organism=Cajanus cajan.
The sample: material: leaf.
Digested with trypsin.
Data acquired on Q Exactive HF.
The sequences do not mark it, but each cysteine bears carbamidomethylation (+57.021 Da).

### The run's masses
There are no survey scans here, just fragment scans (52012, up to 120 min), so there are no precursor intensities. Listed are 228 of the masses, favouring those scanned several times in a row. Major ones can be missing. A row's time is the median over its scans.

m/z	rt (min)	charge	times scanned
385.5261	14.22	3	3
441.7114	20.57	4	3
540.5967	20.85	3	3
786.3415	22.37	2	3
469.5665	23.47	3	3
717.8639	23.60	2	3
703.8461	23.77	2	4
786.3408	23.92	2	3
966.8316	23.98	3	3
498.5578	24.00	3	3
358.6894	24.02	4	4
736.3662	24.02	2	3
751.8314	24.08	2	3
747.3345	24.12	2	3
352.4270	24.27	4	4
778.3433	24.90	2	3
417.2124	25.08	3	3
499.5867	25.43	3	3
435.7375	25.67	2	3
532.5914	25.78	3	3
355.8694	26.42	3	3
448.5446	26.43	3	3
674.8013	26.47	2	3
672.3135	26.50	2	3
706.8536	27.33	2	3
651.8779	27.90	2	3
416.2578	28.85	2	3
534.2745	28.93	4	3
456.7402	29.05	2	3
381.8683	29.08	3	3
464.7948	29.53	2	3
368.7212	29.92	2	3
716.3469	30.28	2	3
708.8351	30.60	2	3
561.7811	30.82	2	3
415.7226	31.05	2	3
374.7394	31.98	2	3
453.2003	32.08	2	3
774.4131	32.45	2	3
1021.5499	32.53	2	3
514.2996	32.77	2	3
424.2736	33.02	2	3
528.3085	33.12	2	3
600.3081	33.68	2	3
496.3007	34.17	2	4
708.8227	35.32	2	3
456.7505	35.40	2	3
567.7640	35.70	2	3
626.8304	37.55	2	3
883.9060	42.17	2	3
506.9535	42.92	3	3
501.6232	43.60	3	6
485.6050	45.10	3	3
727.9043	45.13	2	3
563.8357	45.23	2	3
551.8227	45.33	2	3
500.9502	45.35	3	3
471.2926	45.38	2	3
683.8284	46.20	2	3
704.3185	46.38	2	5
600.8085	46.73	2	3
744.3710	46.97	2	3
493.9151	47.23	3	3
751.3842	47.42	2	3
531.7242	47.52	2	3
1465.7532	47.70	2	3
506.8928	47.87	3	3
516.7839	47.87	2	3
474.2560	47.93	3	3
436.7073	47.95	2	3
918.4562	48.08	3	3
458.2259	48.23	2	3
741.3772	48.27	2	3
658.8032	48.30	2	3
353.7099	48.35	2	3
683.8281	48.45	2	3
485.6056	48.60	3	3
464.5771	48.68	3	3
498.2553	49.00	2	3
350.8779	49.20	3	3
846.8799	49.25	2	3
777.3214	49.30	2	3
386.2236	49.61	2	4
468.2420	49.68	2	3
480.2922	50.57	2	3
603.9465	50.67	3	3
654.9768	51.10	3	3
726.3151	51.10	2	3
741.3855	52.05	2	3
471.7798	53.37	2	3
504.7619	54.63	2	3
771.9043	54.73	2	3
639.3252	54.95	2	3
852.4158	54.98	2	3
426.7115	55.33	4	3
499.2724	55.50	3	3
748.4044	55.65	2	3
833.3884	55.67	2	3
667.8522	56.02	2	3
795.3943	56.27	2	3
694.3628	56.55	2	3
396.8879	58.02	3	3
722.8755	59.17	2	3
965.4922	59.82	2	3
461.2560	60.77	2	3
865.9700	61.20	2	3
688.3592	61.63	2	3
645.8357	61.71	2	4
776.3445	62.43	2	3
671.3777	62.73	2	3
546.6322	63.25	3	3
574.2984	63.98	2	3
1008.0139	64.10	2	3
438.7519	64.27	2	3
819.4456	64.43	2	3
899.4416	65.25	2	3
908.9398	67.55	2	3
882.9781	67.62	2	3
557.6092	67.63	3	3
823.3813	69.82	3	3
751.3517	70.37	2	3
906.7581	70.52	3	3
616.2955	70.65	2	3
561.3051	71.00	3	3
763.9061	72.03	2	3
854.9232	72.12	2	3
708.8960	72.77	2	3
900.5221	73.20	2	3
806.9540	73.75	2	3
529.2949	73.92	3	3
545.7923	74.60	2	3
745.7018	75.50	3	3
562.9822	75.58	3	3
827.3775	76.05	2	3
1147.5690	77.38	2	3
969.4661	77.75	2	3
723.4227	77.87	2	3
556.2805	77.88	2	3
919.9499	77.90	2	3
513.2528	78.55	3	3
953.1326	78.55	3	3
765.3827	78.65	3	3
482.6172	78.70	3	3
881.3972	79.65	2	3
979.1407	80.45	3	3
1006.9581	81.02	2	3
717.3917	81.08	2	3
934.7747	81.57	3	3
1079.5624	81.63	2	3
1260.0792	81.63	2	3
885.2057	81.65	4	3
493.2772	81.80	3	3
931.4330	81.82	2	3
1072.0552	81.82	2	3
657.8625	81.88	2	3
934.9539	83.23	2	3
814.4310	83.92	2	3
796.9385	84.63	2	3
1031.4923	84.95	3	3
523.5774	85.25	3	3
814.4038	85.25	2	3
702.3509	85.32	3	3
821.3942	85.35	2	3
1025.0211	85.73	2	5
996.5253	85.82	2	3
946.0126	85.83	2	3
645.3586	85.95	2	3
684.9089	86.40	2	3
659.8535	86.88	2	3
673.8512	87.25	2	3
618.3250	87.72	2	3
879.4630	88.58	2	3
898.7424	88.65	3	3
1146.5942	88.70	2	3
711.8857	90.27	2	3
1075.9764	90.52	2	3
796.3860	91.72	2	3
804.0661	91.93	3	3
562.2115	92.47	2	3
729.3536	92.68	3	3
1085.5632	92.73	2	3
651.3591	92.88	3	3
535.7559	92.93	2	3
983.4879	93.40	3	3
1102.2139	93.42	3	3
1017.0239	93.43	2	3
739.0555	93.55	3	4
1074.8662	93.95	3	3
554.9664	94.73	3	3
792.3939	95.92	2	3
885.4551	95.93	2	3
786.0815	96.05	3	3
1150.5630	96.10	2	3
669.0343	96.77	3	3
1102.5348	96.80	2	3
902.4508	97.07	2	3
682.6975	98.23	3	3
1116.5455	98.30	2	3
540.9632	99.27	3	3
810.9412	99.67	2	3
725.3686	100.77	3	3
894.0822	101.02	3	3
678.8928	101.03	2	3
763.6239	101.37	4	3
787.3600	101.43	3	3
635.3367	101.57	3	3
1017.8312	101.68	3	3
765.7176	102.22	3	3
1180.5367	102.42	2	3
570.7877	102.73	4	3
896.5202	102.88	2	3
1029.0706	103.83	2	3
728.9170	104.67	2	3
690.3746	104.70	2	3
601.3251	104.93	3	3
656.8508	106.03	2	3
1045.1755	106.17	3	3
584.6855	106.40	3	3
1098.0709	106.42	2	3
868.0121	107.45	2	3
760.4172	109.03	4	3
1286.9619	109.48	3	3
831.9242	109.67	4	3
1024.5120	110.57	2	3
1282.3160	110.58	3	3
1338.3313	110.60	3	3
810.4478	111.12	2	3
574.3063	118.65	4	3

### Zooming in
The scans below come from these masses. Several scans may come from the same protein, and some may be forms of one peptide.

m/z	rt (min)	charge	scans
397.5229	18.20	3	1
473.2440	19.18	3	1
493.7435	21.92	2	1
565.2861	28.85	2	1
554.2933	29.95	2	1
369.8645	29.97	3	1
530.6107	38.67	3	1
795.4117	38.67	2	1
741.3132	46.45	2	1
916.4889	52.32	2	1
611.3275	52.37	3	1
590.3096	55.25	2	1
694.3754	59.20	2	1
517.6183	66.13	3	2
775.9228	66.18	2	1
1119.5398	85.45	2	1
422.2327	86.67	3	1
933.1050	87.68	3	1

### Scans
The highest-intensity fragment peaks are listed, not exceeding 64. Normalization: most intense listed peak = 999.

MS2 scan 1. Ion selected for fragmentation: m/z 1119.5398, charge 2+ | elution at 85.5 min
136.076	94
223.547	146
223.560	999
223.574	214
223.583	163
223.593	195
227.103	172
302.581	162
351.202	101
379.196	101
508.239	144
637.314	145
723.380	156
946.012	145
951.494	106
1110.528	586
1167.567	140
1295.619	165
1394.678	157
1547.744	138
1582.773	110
Peptide candidates:
  QPGLEMSTVQSELDLSYGQR (good)
Peak labels: Imm-Y 136.076, b4-NH3 379.196, b5-NH3 508.239, y6 723.380, y8 951.494, prec-H2O++ 1110.528, y10 1167.567, y11 1295.619, y12 1394.678, y14 1582.773

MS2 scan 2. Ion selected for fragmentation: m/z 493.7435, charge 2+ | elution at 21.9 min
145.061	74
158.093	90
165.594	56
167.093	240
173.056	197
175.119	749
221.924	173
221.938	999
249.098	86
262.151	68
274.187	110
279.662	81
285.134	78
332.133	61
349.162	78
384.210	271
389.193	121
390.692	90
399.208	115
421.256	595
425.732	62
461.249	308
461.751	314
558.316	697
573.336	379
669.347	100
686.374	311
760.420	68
Peptide candidates:
  GDQQHFVR (firm)
Peak labels: a2 145.061, y1-NH3 158.093, b2 173.056, y1 175.119, y2 274.187, y4++ 279.662, internal-HF 285.134, y6-NH3++ 399.208, y3 421.256, y4 558.316, y5-NH3 669.347, y5 686.374

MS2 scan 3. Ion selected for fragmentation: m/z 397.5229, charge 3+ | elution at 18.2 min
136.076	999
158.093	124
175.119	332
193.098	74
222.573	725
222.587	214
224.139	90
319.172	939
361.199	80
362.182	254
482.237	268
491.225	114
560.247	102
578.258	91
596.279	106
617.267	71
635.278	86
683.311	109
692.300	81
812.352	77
Peptide candidates:
  QIHESGGYGSR (firm)
Peak labels: Imm-Y 136.076, y1-NH3 158.093, y1 175.119, b2-H2O 224.139, y3 319.172, b3-H2O 361.199, b3-NH3 362.182, y4 482.237, b4-NH3 491.225, b5-NH3 578.258, y6 596.279, b6-NH3 635.278, y7 683.311, b7-NH3 692.300, y8 812.352

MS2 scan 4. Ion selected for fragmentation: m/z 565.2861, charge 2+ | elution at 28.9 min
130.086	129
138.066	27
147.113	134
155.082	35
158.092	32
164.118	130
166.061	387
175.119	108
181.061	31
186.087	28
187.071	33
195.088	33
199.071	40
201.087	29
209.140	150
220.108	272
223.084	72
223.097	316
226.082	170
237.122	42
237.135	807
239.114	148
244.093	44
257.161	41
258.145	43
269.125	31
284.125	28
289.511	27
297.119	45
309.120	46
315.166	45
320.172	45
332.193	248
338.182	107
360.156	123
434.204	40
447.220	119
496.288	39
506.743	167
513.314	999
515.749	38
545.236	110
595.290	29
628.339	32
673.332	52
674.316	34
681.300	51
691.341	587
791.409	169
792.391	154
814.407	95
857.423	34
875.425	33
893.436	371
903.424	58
Peptide candidates: unidentified

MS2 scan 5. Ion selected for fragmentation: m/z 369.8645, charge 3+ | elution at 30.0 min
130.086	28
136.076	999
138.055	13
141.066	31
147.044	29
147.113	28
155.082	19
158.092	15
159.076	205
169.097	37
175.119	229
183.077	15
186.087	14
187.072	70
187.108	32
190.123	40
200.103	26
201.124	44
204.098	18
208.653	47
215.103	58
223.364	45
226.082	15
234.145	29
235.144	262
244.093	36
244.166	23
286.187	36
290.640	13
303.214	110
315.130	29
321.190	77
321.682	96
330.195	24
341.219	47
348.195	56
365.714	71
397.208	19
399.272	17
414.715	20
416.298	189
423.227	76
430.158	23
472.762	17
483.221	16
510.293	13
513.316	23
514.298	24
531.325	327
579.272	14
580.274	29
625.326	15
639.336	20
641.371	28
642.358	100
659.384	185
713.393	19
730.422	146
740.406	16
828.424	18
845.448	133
Peptide candidates:
  YVDAQDIKR (firm)
Peak labels: Imm-Y 136.076, y1-NH3 158.092, internal-DA-CO 159.076, y1 175.119, internal-DA 187.072, internal-VD-CO 187.108, internal-AQ 200.103, y3++ 208.653, internal-VD 215.103, a2 235.144, internal-QD 244.093, y2-NH3 286.187, y2 303.214, internal-DAQ 315.130, y5-H2O++ 321.190, y5-NH3++ 321.682, y5++ 330.195, y6++ 365.714, y3-NH3 399.272, y7-NH3++ 414.715, y3 416.298, y7++ 423.227, internal-DAQD 430.158, y8++ 472.762, y4-H2O 513.316, y4-NH3 514.298, y4 531.325, y5-H2O 641.371, y5-NH3 642.358, y5 659.384, y6-NH3 713.393, y6 730.422, y7-NH3 828.424, y7 845.448

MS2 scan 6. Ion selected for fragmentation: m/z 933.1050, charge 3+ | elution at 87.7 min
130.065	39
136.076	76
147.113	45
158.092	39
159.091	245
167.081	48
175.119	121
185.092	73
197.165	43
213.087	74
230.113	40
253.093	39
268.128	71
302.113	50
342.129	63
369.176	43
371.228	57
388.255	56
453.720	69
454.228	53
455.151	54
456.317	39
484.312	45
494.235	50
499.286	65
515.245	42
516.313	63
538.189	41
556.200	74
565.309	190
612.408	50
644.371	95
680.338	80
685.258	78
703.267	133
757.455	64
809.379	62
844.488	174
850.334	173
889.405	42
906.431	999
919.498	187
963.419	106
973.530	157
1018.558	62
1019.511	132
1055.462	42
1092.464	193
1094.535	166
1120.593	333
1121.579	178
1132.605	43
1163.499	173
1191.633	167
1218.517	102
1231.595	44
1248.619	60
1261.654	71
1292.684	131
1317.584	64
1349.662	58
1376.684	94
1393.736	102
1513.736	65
Peptide candidates:
  DSHDTFFLEAPSTTQTLPEDYVQR (firm)
Peak labels: Imm-Y 136.076, y1-NH3 158.092, internal-PS-H2O 167.081, y1 175.119, internal-PS 185.092, internal-TQ 230.113, internal-HD 253.093, internal-PED 342.129, y7++ 453.720, b4 455.151, internal-PSTTQ 515.245, b5-H2O 538.189, b5 556.200, y4 565.309, y5 680.338, b6-H2O 685.258, b6 703.267, y6 809.379, b7 850.334, y7-NH3 889.405, y7 906.431, b8 963.419, y8 1019.511, b9 1092.464, b10 1163.499, y10-NH3 1231.595, y10 1248.619, y11 1349.662
Likely co-fragmented peptide: KIELKPGFLMEHDENVGAVVVGFDR (3+, m/z 933.82): b3 371.228, b4 484.312, y4 494.235, b5 612.408, y9 919.498, y11 1132.605, y12 1261.654, y13 1376.684, y14 1513.736

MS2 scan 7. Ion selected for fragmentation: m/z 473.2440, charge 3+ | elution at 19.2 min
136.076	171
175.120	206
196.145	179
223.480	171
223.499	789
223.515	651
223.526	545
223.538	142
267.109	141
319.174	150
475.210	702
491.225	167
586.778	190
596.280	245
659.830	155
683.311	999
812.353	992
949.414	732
Compared with scan 3, this peptide measures about 227.16 Da heavier. The peaks in common include scan 3's y1, y3, y6, y7 and y8.
Peptide candidates:
  VKQIHESGGYGSR (firm)
Peak labels: Imm-Y 136.076, y1 175.120, internal-HE 267.109, y3 319.174, y9++ 475.210, y11-H2O++ 586.778, y6 596.280, y12++ 659.830, y7 683.311, y8 812.353, y9 949.414

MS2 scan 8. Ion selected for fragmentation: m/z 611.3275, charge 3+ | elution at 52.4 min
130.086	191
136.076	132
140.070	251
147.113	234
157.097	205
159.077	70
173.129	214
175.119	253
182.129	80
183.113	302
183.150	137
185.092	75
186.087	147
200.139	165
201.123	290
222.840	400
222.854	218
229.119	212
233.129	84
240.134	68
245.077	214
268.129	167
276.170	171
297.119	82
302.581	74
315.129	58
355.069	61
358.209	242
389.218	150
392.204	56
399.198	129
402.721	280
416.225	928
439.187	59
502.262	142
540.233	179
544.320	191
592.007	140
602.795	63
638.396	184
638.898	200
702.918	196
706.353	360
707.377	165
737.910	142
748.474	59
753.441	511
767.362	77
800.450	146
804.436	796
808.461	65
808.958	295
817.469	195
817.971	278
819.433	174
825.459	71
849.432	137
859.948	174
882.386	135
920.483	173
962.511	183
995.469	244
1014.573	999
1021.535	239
Peptide candidates:
  IDEGQFKPIPYKPGSR (firm)
Peak labels: Imm-Y 136.076, y1 175.119, a2 201.123, b2 229.119, internal-EGQ-H2O 297.119, internal-EGQ 315.129, internal-PYK 389.218, y4-NH3 399.198, y7++ 402.721, y4 416.225, y5 544.320, y6 707.377, y13++ 737.910, y7 804.436, y15++ 859.948, y9 1014.573

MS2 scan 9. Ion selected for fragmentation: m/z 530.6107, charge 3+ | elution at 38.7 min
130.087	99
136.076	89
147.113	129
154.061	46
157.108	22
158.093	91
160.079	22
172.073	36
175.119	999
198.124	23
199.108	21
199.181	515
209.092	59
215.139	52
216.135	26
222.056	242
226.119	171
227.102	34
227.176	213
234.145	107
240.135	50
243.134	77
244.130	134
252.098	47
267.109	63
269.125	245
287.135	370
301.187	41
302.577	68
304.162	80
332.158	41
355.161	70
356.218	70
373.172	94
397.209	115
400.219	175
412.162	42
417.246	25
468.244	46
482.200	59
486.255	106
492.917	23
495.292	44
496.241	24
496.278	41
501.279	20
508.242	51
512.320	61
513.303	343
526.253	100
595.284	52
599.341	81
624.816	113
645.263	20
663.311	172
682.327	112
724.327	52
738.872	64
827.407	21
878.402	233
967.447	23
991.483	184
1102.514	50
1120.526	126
Peptide candidates:
  LLDKEISQHEYSK (firm)
Peak labels: y1-NH3 130.087, Imm-Y 136.076, y1 147.113, y3++ 199.108, a2 199.181, y2-H2O 216.135, b2 227.176, y2 234.145, y5++ 332.158, internal-DKE-H2O 355.161, internal-DKE 373.172, y3 397.209, internal-SQHE 482.200, internal-LDKE 486.255, y12+++ 492.917, y4-H2O 508.242, y4 526.253, b5 599.341, y10++ 624.816, y5 663.311, y11++ 682.327, y12++ 738.872, y7 878.402, y8 991.483, y9-H2O 1102.514, y9 1120.526

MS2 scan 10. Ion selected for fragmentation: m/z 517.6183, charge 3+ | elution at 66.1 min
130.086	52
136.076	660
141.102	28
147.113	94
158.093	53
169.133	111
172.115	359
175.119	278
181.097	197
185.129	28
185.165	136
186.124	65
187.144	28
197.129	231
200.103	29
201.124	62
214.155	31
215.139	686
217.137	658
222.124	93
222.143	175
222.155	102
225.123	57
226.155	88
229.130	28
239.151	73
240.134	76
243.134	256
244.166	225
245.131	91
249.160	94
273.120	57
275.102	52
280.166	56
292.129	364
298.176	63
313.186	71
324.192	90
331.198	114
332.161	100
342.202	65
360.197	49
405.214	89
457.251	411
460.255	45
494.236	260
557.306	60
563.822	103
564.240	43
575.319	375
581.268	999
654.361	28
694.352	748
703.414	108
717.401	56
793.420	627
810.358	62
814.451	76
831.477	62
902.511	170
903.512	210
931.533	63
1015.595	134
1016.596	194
Peptide candidates:
  MLYQLAQKPFSPK (firm)
Peak labels: y1-NH3 130.086, Imm-Y 136.076, y1 147.113, a2 217.137, y2-H2O 226.155, y2 244.166, b2 245.131, y3-H2O 313.186, y3 331.198, internal-PFS 332.161, internal-LYQ 405.214, y4-H2O 460.255, y5-H2O 557.306, y10-NH3++ 563.822, y5 575.319, b12-NH3++ 694.352, y6 703.414, y7-NH3 814.451, y7 831.477, y8 902.511, y9 1015.595

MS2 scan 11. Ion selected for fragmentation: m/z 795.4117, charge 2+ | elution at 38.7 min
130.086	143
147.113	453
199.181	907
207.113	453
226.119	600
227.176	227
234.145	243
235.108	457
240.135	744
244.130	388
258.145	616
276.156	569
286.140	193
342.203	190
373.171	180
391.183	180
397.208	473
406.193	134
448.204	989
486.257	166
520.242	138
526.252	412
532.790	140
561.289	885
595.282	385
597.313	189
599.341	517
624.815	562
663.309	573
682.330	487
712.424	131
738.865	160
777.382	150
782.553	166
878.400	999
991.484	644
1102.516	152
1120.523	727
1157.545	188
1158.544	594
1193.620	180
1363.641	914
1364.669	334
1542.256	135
The same neutral mass as scan 9, at another charge and at about the same time. Recurring here: scan 9's y4, y5, y7, y8, y9, y10++, y11++ and y12++.
Peptide candidates:
  LLDKEISQHEYSK (firm)
Peak labels: y1-NH3 130.086, y1 147.113, a2 199.181, b2 227.176, y2 234.145, internal-KE-H2O 240.135, internal-DK 244.130, internal-KE 258.145, b3 342.203, internal-DKE 373.171, y3 397.208, internal-LDKE 486.257, y4 526.252, b9++ 532.790, b10++ 597.313, b5 599.341, y10++ 624.815, y5 663.309, y11++ 682.330, b6 712.424, y12++ 738.865, y7 878.400, y8 991.484, y9-H2O 1102.516, y9 1120.523, b10 1193.620, y11 1363.641

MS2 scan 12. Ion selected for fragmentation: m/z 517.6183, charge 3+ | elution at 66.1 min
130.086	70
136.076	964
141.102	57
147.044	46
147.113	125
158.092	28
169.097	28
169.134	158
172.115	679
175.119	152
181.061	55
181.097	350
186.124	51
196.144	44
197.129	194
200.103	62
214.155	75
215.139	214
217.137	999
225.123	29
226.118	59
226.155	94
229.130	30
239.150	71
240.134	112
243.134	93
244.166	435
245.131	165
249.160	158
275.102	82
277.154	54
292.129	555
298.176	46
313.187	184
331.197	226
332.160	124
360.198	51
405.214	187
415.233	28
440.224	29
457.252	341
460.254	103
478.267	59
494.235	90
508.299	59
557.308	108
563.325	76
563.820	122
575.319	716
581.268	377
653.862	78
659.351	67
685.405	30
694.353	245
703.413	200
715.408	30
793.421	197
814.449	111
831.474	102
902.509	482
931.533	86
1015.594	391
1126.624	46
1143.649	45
Same precursor as scan 10 and at about the same time. Recurring here: scan 10's y1, y2, y3, y5, y6, y7, y8 and y9.
Peptide candidates:
  MLYQLAQKPFSPK (firm)
Peak labels: y1-NH3 130.086, Imm-Y 136.076, y1 147.113, internal-AQ 200.103, a2 217.137, y2-H2O 226.155, y2 244.166, b2 245.131, internal-LY-CO 249.160, internal-LY 277.154, internal-YQ 292.129, y3-H2O 313.187, y3 331.197, internal-PFS 332.160, internal-LYQ 405.214, y4-H2O 460.254, y4 478.267, y9++ 508.299, y5-H2O 557.308, y10-H2O++ 563.325, y10-NH3++ 563.820, y5 575.319, y11++ 653.862, y6-H2O 685.405, b12-NH3++ 694.353, y6 703.413, y7-NH3 814.449, y7 831.474, y8 902.509, y9 1015.594, y10-NH3 1126.624, y10 1143.649

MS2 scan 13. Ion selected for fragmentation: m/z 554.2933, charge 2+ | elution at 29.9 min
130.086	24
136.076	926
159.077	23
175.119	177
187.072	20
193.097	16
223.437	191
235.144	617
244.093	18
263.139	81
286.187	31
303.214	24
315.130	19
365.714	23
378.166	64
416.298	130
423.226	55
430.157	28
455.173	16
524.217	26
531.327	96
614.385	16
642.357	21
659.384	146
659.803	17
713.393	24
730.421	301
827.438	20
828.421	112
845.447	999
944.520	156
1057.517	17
Same neutral mass as scan 5, in a different charge state and at about the same time. Shared peaks include that scan's y2, y3, y4, y5, y6, y6++, y7 and y7++.
Peptide candidates:
  YVDAQDIKR (firm)
Peak labels: Imm-Y 136.076, internal-DA-CO 159.077, y1 175.119, internal-DA 187.072, a2 235.144, internal-QD 244.093, b2 263.139, y2-NH3 286.187, y2 303.214, internal-DAQ 315.130, y6++ 365.714, b3 378.166, y3 416.298, y7++ 423.226, internal-DAQD 430.157, y4 531.327, y5-NH3 642.357, y5 659.384, y6-NH3 713.393, y6 730.421, y7-H2O 827.438, y7-NH3 828.421, y7 845.447, y8 944.520

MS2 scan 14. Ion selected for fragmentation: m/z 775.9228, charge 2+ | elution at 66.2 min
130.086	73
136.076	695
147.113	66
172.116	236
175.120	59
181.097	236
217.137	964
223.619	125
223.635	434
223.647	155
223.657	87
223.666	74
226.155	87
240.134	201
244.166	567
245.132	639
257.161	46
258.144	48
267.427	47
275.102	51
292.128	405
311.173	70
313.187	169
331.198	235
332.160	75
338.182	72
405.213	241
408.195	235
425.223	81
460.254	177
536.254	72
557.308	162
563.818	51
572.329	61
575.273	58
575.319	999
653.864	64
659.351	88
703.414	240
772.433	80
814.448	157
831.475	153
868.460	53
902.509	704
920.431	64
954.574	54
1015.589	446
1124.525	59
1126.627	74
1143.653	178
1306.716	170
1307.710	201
Same neutral mass as scan 10, at another charge and at about the same time. The peaks in common include scan 10's y1, y2, y3, y5, y6, y7, y8 and y9.
Peptide candidates:
  MLYQLAQKPFSPK (firm)
Peak labels: y1-NH3 130.086, Imm-Y 136.076, y1 147.113, a2 217.137, y2-H2O 226.155, y2 244.166, b2 245.132, internal-QK 257.161, internal-YQ 292.128, y3-H2O 313.187, y3 331.198, internal-PFS 332.160, internal-LYQ 405.213, b3 408.195, y4-H2O 460.254, b4 536.254, y5-H2O 557.308, y10-NH3++ 563.818, y10++ 572.329, y5 575.319, y11++ 653.864, y6 703.414, y7-NH3 814.448, y7 831.475, y8 902.509, y9 1015.589, y10-NH3 1126.627, y10 1143.653, y11 1306.716, y11 iso1 1307.710

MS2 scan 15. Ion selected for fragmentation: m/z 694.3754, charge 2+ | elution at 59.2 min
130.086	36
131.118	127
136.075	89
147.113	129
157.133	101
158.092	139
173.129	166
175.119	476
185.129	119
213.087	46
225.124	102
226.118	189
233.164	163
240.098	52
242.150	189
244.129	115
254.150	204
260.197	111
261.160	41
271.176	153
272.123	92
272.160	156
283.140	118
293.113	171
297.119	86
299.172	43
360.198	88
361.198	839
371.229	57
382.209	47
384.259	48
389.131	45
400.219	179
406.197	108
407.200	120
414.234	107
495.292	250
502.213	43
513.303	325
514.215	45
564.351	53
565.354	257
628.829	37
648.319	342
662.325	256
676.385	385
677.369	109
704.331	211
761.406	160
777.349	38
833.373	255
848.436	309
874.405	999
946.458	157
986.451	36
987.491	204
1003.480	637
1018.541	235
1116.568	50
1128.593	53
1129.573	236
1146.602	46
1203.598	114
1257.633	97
Peptide candidates:
  IQQGLSIGSDEIK (firm)
Peak labels: y1-NH3 130.086, y1 147.113, b2-NH3 225.124, b2 242.150, y2 260.197, y3-H2O 371.229, y12-H2O++ 628.829, y6 648.319, y7 761.406, y8 848.436, y10 1018.541, y11-H2O 1128.593, y11-NH3 1129.573, y11 1146.602, y12-NH3 1257.633
Likely co-fragmented peptide: VGDKLPDSVDWR (2+, m/z 693.85): y1 175.119, b3 272.123, y2 361.198, b4 400.219, b5 513.303, y5 662.325, y6 777.349, y7 874.405, y8 987.491

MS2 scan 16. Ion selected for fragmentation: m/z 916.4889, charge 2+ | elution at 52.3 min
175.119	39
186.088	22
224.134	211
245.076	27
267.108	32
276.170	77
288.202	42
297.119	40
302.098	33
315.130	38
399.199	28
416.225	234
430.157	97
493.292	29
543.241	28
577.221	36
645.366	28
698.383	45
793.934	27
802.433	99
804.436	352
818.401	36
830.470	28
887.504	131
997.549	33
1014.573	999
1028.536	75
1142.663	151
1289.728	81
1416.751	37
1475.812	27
Same neutral mass as scan 8, in a different charge state and at about the same time. The peaks in common include that scan's y1, y4, y7 and y9.
Peptide candidates:
  IDEGQFKPIPYKPGSR (good)
Peak labels: y1 175.119, internal-GQ 186.088, internal-DE 245.076, internal-FK 276.170, internal-EGQ-H2O 297.119, internal-DEG 302.098, internal-EGQ 315.130, y4-NH3 399.199, y4 416.225, internal-DEGQ 430.157, b5 543.241, y11++ 645.366, y14++ 802.433, y7 804.436, b7 818.401, y9-NH3 997.549, y9 1014.573, b9 1028.536, y10 1142.663, y11 1289.728, b12 1416.751

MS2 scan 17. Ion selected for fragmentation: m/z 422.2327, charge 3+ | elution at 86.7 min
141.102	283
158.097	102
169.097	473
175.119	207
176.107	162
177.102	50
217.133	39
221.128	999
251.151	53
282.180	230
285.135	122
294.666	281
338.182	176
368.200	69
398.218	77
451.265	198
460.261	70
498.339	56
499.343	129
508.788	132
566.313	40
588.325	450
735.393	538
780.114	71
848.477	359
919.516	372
Peptide candidates:
  TFPALFHLYR (firm)
Peak labels: internal-PA-CO 141.102, internal-PA 169.097, y1 175.119, a2 221.128, internal-HL 251.151, internal-PAL 282.180, internal-FH 285.135, y4++ 294.666, y2 338.182, y5++ 368.200, internal-LFH 398.218, y3 451.265, y7++ 460.261, y8++ 508.788, y4 588.325, y5 735.393, y6 848.477, y7 919.516

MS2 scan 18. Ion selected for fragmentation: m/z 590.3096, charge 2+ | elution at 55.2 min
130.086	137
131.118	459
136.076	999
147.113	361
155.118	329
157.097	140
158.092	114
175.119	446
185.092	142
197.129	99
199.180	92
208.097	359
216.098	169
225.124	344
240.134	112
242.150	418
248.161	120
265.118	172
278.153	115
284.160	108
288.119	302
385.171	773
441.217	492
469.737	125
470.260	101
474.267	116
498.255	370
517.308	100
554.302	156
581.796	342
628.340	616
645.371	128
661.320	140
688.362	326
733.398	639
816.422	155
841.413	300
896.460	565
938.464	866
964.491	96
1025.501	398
Peptide candidates:
  LQPSEAIYMK (firm)
Peak labels: y1-NH3 130.086, Imm-Y 136.076, y1 147.113, b2-NH3 225.124, b2 242.150, y2 278.153, internal-SEA 288.119, internal-PSEA 385.171, y3 441.217, y8++ 469.737, internal-PSEAI 498.255, y4 554.302, prec-NH3++ 581.796, internal-PSEAIY 661.320, y7 841.413, y8 938.464

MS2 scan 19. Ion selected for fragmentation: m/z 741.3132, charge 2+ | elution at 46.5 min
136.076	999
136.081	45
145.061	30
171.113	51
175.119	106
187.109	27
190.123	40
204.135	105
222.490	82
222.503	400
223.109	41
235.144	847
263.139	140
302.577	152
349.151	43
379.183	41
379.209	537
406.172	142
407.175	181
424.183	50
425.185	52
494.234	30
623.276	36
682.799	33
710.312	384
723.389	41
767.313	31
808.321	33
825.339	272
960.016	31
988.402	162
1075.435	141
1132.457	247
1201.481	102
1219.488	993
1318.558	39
Peptide candidates:
  YVSGSYDSEDGFR (firm)
Peak labels: Imm-Y 136.076, internal-SG 145.061, y1 175.119, internal-VS 187.109, a2 235.144, b2 263.139, y3 379.209, y4 494.234, y5 623.276, y6 710.312, y7 825.339, y9 1075.435, y10 1132.457, y11-H2O 1201.481, y11 1219.488, y12 1318.558

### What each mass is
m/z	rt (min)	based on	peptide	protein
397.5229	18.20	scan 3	QIHESGGYGSR	phenylalanine--tRNA ligase (A0A151TGA0)
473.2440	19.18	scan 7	VKQIHESGGYGSR	phenylalanine--tRNA ligase (A0A151TGA0)
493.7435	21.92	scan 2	GDQQHFVR	Glucose-6-phosphate 1-dehydrogenase (A0A151R7L1)
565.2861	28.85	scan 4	unknown	-
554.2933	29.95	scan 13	YVDAQDIKR	phenylalanine--tRNA ligase (A0A151TGA0)
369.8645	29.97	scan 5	YVDAQDIKR	phenylalanine--tRNA ligase (A0A151TGA0)
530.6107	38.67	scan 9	LLDKEISQHEYSK	Glucose-6-phosphate 1-dehydrogenase (A0A151R7L1)
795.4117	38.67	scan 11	LLDKEISQHEYSK	Glucose-6-phosphate 1-dehydrogenase (A0A151R7L1)
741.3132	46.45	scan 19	YVSGSYDSEDGFR	Glucose-6-phosphate 1-dehydrogenase (A0A151R7L1)
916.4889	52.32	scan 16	IDEGQFKPIPYKPGSR	Glucose-6-phosphate 1-dehydrogenase (A0A151R7L1)
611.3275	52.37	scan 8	IDEGQFKPIPYKPGSR	Glucose-6-phosphate 1-dehydrogenase (A0A151R7L1)
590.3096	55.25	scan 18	LQPSEAIYMK	Glucose-6-phosphate 1-dehydrogenase (A0A151R7L1)
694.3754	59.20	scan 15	IQQGLSIGSDEIK	phenylalanine--tRNA ligase (A0A151TGA0)
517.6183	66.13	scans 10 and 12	MLYQLAQKPFSPK	phenylalanine--tRNA ligase (A0A151TGA0)
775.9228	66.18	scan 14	MLYQLAQKPFSPK	phenylalanine--tRNA ligase (A0A151TGA0)
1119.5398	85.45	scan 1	QPGLEMSTVQSELDLSYGQR	Glucose-6-phosphate 1-dehydrogenase (A0A151R7L1)
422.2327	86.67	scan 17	TFPALFHLYR	Glucose-6-phosphate 1-dehydrogenase (A0A151R7L1)
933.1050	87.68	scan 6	DSHDTFFLEAPSTTQTLPEDYVQR	phenylalanine--tRNA ligase (A0A151TGA0)

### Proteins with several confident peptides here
- Scans 1, 2, 8, 9, 11, 16, 17, 18 and 19: 7 peptides of Glucose-6-phosphate 1-dehydrogenase (KK1_040205, A0A151R7L1). These scans cover residues 49-58, 113-138, 398-407, 412-431, 451-458 and 476-491 of its 518 residues.
- Scans 3, 5, 6, 7, 10, 12, 13, 14 and 15: 6 peptides of phenylalanine--tRNA ligase (KK1_012360, A0A151TGA0). These scans cover residues 45-53, 136-148, 263-299 and 326-338 of its 488 residues.